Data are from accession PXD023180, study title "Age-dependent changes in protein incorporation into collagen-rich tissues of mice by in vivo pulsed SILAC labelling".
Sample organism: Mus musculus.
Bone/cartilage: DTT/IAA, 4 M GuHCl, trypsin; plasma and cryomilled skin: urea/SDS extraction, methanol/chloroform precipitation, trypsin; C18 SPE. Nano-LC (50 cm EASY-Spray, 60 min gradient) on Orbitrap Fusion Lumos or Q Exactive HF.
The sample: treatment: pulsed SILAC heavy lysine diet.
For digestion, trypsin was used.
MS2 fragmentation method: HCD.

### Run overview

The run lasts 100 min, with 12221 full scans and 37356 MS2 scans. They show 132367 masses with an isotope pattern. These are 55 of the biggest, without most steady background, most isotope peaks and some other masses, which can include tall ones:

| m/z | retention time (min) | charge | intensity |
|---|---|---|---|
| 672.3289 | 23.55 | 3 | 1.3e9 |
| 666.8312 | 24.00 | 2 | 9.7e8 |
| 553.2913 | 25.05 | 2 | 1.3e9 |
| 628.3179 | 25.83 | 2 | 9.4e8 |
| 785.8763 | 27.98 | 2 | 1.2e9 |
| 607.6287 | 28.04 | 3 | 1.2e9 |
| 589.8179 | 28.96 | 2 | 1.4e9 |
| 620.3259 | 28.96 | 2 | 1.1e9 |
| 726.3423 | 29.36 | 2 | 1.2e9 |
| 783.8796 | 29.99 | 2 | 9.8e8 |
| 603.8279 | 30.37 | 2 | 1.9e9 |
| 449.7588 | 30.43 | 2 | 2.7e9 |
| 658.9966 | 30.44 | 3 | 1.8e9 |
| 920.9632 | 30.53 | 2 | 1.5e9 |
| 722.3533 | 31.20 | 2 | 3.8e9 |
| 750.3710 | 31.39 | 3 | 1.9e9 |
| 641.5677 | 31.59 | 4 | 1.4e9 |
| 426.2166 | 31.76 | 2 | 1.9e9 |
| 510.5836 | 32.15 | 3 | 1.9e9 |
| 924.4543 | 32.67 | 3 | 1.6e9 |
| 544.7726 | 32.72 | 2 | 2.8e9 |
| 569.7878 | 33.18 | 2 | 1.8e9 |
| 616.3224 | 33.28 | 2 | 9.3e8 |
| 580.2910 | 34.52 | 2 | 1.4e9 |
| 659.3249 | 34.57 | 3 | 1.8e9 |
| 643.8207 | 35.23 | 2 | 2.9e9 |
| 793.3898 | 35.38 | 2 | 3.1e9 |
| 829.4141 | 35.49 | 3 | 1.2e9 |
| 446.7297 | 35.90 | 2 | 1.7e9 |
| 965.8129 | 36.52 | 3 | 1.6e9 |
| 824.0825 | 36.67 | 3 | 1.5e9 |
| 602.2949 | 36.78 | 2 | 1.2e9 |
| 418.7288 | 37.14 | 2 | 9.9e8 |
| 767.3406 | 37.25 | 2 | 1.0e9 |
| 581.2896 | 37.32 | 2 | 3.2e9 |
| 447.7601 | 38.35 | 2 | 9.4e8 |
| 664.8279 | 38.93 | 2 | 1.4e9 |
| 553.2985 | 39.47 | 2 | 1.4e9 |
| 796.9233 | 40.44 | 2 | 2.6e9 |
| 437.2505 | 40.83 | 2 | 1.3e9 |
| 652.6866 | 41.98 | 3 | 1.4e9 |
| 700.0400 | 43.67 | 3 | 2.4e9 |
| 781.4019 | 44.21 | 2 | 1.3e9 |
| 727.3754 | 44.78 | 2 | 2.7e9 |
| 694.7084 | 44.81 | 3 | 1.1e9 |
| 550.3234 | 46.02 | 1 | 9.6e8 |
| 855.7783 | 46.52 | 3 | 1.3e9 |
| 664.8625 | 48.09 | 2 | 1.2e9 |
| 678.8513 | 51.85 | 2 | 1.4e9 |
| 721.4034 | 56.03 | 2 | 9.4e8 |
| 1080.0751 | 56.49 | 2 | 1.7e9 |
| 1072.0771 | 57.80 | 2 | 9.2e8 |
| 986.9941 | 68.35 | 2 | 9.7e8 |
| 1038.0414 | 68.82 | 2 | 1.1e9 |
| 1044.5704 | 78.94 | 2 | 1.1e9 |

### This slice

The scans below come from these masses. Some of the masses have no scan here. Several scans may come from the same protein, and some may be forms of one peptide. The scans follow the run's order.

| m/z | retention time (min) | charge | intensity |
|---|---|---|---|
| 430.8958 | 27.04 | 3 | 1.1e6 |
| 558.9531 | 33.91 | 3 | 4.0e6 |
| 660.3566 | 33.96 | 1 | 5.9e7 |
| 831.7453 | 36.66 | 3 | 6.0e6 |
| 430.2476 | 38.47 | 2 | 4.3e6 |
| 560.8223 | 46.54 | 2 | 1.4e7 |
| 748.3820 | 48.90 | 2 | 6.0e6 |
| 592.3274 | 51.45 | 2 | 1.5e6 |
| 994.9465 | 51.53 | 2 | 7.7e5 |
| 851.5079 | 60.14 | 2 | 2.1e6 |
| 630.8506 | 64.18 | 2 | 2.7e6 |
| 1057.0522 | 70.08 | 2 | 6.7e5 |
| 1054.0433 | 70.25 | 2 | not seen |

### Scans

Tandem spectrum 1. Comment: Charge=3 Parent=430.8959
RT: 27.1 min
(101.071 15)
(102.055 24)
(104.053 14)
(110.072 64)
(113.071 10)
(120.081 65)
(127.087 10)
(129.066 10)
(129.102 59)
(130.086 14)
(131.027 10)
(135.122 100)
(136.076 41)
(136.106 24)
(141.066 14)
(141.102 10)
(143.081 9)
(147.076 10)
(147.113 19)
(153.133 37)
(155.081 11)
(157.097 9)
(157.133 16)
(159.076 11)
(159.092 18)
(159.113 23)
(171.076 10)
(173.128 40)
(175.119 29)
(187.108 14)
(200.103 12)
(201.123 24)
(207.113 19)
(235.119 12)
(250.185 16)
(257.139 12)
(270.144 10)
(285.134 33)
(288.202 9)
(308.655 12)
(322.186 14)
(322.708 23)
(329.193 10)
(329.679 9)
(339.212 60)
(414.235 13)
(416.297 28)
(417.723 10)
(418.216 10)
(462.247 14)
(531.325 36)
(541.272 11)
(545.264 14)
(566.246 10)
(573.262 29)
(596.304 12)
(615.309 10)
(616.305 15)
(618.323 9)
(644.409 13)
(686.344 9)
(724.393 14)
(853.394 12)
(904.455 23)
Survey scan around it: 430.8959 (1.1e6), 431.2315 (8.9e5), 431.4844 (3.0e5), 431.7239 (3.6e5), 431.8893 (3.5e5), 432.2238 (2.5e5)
ID: VSSINDK(+6.02)SDWK(+6.02) (prob. 99%)
Protein: Unconventional myosin-Ic (Myo1c, Q9WTI7)
Explained peaks:
  153.133 y1+
  339.212 y2+
  541.272 y4+
  904.455 y7+
  596.304 y10++
  187.108 b2+
  135.122 y1-H2O+
  136.106 y1-NH3+
  322.186 y2-NH3+
  329.193 y5-H2O++
  159.113 a2+
  159.092 W immonium

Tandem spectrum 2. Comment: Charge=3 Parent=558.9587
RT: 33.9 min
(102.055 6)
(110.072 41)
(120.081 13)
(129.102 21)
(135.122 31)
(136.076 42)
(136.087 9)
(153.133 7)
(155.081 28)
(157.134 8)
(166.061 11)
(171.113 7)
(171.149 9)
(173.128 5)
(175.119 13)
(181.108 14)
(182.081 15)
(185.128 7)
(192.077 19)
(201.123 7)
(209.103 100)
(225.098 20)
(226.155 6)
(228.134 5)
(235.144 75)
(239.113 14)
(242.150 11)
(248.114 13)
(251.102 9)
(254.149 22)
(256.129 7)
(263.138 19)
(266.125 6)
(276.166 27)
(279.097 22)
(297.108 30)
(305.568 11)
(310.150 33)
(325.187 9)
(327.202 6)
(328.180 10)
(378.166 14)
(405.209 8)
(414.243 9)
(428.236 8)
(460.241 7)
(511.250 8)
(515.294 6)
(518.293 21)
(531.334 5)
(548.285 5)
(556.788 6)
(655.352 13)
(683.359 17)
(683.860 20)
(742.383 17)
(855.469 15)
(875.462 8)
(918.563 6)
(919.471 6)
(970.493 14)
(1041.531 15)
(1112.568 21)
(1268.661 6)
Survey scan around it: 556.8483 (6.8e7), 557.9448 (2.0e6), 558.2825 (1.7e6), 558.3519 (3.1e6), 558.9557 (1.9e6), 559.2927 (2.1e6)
ID: AHTPGVAADLSHIETR (prob. 99%)
Protein: Malate dehydrogenase, mitochondrial (Mdh2, P08249)
Explained peaks:
  175.119 y1+
  276.166 y2+
  405.209 y3+
  518.293 y4+
  655.352 y5+
  328.180 y5++
  742.383 y6+
  855.469 y7+
  428.236 y7++
  970.493 y8+
  1041.531 y9+
  1112.568 y10+
  556.788 y10++
  1268.661 y12+
  683.359 y13++
  209.103 b2+
  310.150 b3+
  181.108 a2+
  228.134 internal GVA
  242.150 internal VAA
  254.149 internal PGV
  256.129 internal TPG
  325.187 internal PGVA
  511.250 internal PGVAAD
  102.055 E immonium
  110.072 H immonium
  683.860 y13++ iso1

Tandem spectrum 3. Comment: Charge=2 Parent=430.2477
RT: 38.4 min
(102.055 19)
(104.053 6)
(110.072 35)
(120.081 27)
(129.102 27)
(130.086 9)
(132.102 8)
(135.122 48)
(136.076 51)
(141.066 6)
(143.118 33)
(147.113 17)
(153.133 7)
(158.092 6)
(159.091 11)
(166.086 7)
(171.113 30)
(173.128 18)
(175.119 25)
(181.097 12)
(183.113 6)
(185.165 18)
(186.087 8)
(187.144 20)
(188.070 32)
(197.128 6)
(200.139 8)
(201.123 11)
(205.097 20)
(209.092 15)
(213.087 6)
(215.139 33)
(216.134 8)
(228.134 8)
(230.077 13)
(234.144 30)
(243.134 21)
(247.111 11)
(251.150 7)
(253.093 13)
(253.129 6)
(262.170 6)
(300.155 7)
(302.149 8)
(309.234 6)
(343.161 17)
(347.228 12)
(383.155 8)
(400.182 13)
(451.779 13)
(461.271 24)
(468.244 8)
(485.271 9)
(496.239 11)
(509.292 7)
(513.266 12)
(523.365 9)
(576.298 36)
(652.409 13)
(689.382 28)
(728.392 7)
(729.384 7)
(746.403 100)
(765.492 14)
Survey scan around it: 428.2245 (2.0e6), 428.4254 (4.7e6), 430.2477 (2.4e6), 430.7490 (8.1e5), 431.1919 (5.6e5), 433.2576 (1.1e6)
ID: LGLDNLSK (prob. 99%)
Protein: Tenascin (Tnc, Q80YX1)
Explained peaks:
  147.113 y1+
  234.144 y2+
  347.228 y3+
  461.271 y4+
  576.298 y5+
  689.382 y6+
  746.403 y7+
  171.113 b2+
  513.266 b5+
  129.102 y1-H2O+
  130.086 y1-NH3+
  216.134 y2-H2O+
  728.392 y7-H2O+
  729.384 y7-NH3+
  496.239 b5-NH3+
  143.118 a2+
  485.271 a5+
  343.161 internal LDN
  400.182 internal GLDN

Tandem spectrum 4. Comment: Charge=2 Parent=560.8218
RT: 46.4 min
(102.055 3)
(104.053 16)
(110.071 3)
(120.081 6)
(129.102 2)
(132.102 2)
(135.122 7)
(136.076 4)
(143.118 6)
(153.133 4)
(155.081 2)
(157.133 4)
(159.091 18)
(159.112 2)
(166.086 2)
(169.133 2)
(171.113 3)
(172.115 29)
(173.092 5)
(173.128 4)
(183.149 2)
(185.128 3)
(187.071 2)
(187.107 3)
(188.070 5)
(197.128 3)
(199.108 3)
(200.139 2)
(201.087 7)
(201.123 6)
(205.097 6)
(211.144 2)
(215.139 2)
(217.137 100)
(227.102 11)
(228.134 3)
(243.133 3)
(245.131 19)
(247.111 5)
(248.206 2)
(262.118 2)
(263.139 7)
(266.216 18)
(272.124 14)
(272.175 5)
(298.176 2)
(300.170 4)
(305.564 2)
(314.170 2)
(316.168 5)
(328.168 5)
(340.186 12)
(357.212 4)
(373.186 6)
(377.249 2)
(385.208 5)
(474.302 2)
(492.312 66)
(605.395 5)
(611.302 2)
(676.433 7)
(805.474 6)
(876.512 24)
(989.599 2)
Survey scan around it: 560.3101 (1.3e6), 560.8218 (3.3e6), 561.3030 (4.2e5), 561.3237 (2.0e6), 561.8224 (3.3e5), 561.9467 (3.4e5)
ID: MIAEAIPELK(+6.02) (prob. 99%)
Protein: Malate dehydrogenase, mitochondrial (Mdh2, P08249)
Explained peaks:
  153.133 y1+
  266.216 y2+
  492.312 y4+
  605.395 y5+
  676.433 y6+
  805.474 y7+
  876.512 y8+
  989.599 y9+
  245.131 b2+
  316.168 b3+
  135.122 y1-H2O+
  248.206 y2-H2O+
  377.249 y3-H2O+
  474.302 y4-H2O+
  217.137 a2+
  157.133 internal IA-CO
  173.092 internal AE-CO
  183.149 internal IP-CO
  185.128 internal IA
  199.108 internal PE-CO
  201.087 internal AE
  211.144 internal IP
  215.139 internal EL-CO
  227.102 internal PE
  243.133 internal EL
  272.124 internal AEA
  314.170 internal IAE
  340.186 internal IPE
  385.208 internal IAEA
  102.055 E immonium
  104.053 M immonium

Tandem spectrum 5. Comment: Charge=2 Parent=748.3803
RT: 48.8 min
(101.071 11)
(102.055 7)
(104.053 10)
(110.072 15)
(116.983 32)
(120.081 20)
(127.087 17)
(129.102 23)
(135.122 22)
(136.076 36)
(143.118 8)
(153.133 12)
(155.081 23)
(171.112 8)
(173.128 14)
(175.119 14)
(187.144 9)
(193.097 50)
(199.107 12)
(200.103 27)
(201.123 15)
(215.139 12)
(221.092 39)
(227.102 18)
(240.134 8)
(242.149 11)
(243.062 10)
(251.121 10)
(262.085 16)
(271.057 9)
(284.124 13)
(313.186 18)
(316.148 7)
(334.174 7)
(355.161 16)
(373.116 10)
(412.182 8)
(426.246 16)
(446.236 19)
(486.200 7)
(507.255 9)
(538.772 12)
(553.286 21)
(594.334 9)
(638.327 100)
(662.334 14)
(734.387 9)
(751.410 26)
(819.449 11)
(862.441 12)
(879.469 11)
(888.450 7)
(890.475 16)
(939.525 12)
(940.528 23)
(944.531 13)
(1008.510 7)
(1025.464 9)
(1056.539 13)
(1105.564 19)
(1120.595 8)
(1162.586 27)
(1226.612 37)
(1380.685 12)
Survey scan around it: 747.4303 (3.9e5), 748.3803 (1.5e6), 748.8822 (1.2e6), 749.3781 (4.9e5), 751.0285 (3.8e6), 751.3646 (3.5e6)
ID: GYLGPEQLPDC(+57.02)LK(+6.02) (prob. 99%)
Protein: Malate dehydrogenase, mitochondrial (Mdh2, P08249)
Explained peaks:
  153.133 y1+
  426.246 y3+
  638.327 y5+
  751.410 y6+
  879.469 y7+
  1008.510 y8+
  1105.564 y9+
  553.286 y9++
  1162.586 y10+
  221.092 b2+
  334.174 b3+
  135.122 y1-H2O+
  734.387 y6-NH3+
  862.441 y7-NH3+
  193.097 a2+
  284.124 internal GPE
  355.161 internal PEQ
  373.116 internal PDC(+57.02)
  412.182 internal GPEQ
  486.200 internal LPDC(+57.02)
  101.071 Q immonium
  102.055 E immonium
  136.076 Y immonium

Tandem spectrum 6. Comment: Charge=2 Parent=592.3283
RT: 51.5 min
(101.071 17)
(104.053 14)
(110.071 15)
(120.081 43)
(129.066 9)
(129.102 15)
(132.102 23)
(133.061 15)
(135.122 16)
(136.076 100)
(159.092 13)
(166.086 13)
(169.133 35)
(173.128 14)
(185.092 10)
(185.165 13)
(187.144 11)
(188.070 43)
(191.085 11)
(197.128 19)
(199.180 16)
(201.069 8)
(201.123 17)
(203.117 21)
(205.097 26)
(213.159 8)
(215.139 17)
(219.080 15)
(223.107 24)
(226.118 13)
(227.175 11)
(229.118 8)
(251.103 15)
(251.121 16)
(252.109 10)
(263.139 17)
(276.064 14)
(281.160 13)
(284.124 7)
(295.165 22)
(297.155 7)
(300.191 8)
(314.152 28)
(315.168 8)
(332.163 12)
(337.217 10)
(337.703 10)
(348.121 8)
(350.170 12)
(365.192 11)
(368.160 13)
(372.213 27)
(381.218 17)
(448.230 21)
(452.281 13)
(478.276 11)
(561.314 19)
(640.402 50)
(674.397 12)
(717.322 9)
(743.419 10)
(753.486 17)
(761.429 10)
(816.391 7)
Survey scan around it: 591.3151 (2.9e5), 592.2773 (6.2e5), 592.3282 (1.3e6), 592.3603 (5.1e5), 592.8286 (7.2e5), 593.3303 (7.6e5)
ID: unassigned

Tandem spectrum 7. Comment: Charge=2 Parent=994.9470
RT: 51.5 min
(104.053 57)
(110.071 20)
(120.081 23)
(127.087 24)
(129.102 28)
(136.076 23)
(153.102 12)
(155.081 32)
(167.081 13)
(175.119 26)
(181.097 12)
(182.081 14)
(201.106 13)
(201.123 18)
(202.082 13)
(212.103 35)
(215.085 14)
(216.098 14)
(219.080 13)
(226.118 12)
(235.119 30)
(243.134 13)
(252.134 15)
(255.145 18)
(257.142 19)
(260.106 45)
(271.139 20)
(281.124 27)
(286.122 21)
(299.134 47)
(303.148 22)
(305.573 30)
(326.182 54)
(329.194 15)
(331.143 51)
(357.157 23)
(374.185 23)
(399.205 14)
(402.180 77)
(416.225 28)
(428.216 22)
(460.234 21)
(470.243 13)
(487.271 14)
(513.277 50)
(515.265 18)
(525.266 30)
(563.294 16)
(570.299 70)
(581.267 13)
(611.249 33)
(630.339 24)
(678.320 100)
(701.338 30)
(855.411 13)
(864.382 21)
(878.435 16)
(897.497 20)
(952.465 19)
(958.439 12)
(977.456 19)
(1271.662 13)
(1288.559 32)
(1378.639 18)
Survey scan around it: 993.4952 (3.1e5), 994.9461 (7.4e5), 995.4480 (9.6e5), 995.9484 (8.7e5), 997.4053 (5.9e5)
ID: AGMAAIADPHSQLDPNSMY (prob. 85%); none of these (prob. 15%)
Protein: Long-chain fatty acid transport protein 1 (Slc27a1, Q60714)
Explained peaks:
  182.081 y1+
  611.249 y5+
  1288.559 y11+
  260.106 b3+
  331.143 b4+
  402.180 b5+
  515.265 b6+
  1378.639 b14+
  303.148 a4+
  374.185 a5+
  487.271 a6+
  281.124 internal PNS-H2O
  299.134 internal PNS
  563.294 internal PHSQL
  678.320 internal PHSQLD
  104.053 M immonium
  110.071 H immonium
  136.076 Y immonium

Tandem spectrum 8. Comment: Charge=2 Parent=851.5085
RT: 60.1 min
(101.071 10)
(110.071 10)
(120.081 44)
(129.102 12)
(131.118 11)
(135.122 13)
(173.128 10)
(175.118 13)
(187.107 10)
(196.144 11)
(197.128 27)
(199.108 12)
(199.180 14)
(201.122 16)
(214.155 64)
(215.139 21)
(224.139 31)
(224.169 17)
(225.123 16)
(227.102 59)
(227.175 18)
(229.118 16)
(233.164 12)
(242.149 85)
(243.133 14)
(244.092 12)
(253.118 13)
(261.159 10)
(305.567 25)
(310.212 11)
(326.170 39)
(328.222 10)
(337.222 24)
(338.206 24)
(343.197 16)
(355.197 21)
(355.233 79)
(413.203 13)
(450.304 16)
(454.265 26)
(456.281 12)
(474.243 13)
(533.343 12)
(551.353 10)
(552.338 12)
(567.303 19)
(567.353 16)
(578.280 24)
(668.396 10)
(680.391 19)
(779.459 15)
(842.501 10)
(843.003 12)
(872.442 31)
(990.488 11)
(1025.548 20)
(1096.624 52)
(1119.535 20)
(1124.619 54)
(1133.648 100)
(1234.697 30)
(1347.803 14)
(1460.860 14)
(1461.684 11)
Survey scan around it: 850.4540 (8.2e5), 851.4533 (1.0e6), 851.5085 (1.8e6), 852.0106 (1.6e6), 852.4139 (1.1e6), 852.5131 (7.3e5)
ID: QLLLTPSAVVIVEDAK(+6.02) (prob. 99%)
Protein: Unconventional myosin-Ic (Myo1c, Q9WTI7)
Explained peaks:
  224.169 y2+
  567.303 y5+
  680.391 y6+
  779.459 y7+
  1133.648 y11+
  1234.697 y12+
  1460.860 y14+
  242.149 b2+
  355.233 b3+
  135.122 y1-H2O+
  224.139 b2-H2O+
  225.123 b2-NH3+
  337.222 b3-H2O+
  338.206 b3-NH3+
  450.304 b4-H2O+
  551.353 b5-H2O+
  552.338 b5-NH3+
  101.071 a1+
  214.155 a2+
  842.501 precursor-H2O++
  197.128 internal LT-H2O
  199.108 internal TP
  199.180 internal LL-CO
  201.122 internal VE-CO
  215.139 internal LT
  227.175 internal LL
  229.118 internal VE
  310.212 internal LLT-H2O
  328.222 internal LLT
  355.197 internal PSAV
  454.265 internal PSAVV
  567.353 internal PSAVVI
  843.003 precursor-H2O++ iso1

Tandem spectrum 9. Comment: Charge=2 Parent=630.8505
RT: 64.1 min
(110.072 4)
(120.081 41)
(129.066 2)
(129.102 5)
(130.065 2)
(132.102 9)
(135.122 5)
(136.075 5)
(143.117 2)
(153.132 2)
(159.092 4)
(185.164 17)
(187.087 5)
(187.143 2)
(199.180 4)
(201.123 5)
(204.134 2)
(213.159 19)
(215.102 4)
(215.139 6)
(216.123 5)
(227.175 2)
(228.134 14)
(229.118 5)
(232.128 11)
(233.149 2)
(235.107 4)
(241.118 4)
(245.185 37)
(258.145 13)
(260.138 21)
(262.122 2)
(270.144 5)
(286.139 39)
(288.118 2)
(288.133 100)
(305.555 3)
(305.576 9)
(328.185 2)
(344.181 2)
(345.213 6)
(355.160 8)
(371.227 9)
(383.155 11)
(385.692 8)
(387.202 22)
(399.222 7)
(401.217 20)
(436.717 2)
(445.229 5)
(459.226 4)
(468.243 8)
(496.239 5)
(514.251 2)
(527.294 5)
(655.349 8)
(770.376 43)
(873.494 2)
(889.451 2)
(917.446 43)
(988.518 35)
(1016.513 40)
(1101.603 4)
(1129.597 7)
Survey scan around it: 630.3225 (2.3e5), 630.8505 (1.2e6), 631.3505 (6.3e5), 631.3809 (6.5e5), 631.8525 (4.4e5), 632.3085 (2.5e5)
ID: DRVGVQDFVLL (prob. 98%)
Protein: Unconventional myosin-Ic (Myo1c, Q9WTI7)
Explained peaks:
  132.102 y1+
  245.185 y2+
  527.294 b5+
  655.349 b6+
  770.376 b7+
  385.692 b7++
  917.446 b8+
  459.226 b8++
  1016.513 b9+
  1129.597 b10+
  227.175 y2-H2O+
  889.451 a8+
  988.518 a9+
  1101.603 a10+
  120.081 F immonium

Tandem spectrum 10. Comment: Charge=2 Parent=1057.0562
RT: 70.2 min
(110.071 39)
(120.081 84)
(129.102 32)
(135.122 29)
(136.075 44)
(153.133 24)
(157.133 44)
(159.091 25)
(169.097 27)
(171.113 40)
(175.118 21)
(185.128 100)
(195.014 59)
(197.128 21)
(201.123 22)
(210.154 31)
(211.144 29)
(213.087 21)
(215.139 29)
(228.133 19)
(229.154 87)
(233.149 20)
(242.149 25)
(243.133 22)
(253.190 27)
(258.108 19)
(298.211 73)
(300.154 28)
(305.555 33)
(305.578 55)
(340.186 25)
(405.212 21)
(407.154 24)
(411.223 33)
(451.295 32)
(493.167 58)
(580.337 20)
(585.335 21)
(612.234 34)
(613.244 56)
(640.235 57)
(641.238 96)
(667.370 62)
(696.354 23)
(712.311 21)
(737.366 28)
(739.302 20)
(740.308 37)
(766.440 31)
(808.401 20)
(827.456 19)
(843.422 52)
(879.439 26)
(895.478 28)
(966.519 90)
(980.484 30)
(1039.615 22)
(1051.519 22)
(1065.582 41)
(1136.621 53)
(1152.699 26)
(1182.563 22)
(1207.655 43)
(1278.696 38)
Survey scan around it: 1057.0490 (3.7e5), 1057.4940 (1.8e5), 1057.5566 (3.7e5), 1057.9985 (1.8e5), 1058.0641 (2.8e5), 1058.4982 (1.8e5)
ID: ALIYGGEMAAAVAEVSEQLGK(+6.02) (prob. 90%)
Protein: Long-chain fatty acid transport protein 1 (Slc27a1, Q60714)
Explained peaks:
  153.133 y1+
  210.154 y2+
  451.295 y4+
  580.337 y5+
  667.370 y6+
  766.440 y7+
  895.478 y8+
  966.519 y9+
  1065.582 y10+
  1136.621 y11+
  1207.655 y12+
  1278.696 y13+
  185.128 b2+
  298.211 b3+
  135.122 y1-H2O+
  157.133 a2+
  242.149 internal AAV
  300.154 internal VAE
  407.154 internal YGGE
  136.075 Y immonium

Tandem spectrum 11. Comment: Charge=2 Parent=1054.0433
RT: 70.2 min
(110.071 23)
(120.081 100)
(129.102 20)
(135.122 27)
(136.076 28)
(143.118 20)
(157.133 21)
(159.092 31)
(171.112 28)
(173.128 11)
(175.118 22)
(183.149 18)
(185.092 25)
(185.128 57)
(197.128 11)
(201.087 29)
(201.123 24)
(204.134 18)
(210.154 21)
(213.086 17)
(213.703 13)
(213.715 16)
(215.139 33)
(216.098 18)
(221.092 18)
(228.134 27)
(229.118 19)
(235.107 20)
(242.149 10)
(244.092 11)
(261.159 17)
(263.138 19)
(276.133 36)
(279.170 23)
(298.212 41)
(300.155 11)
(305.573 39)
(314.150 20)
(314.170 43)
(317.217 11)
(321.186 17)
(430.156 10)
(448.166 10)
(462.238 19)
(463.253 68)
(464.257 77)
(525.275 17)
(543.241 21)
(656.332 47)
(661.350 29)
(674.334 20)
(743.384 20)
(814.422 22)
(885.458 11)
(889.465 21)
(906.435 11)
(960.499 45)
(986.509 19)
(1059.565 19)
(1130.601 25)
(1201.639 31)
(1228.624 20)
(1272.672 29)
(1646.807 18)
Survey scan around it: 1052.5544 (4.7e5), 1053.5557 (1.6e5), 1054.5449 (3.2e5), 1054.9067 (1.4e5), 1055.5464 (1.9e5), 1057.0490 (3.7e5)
Compared with scan 10, this peptide measures about 6.03 Da lighter. The peaks in common include that scan's b2+ and b3+. Moved by the same mass: scan 10's y2+ to 204.134, y6+ to 661.350, y8+ to 889.465, y9+ to 960.499, y10+ to 1059.565.
ID: ALIYGGEMAAAVAEVSEQLGK (prob. 99%)
Protein: Long-chain fatty acid transport protein 1 (Slc27a1, Q60714)
Explained peaks:
  204.134 y2+
  317.217 y3+
  661.350 y6+
  889.465 y8+
  960.499 y9+
  1059.565 y10+
  1130.601 y11+
  1201.639 y12+
  1272.672 y13+
  1646.807 y17+
  185.128 b2+
  298.212 b3+
  906.435 b9+
  129.102 y1-H2O+
  157.133 a2+
  242.149 internal AAV
  244.092 internal GGE
  300.155 internal VAE
  136.076 Y immonium

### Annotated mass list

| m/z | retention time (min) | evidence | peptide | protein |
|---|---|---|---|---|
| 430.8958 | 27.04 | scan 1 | VSSINDK(+6.02)SDWK(+6.02) | Myo1c |
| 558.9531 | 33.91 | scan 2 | AHTPGVAADLSHIETR | Mdh2 |
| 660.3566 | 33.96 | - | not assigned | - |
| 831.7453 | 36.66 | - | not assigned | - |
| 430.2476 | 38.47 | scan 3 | LGLDNLSK | Tnc |
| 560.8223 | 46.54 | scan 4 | MIAEAIPELK(+6.02) | Mdh2 |
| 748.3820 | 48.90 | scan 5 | GYLGPEQLPDC(+57.02)LK(+6.02) | Mdh2 |
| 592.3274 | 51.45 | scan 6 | not assigned | - |
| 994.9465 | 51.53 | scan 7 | AGMAAIADPHSQLDPNSMY | Slc27a1 |
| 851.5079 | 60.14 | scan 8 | QLLLTPSAVVIVEDAK(+6.02) | Myo1c |
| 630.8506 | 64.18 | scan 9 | DRVGVQDFVLL | Myo1c |
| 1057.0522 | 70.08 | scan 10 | ALIYGGEMAAAVAEVSEQLGK(+6.02) | Slc27a1 |
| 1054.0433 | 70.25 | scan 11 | ALIYGGEMAAAVAEVSEQLGK | Slc27a1 |

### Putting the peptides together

- Scans 1, 8 and 9: 3 peptides of Unconventional myosin-Ic (Myo1c, Q9WTI7). These scans cover residues 44-54, 275-285 and 939-954 of its 1063 residues.
- Scans 2, 4 and 5: 3 peptides of Malate dehydrogenase, mitochondrial (Mdh2, P08249). These scans cover residues 59-74, 79-91 and 315-324 of its 338 residues.
- Scans 7, 10 and 11: 2 peptides of Long-chain fatty acid transport protein 1 (Slc27a1, Q60714). These scans cover residues 178-198 and 551-569 of its 646 residues.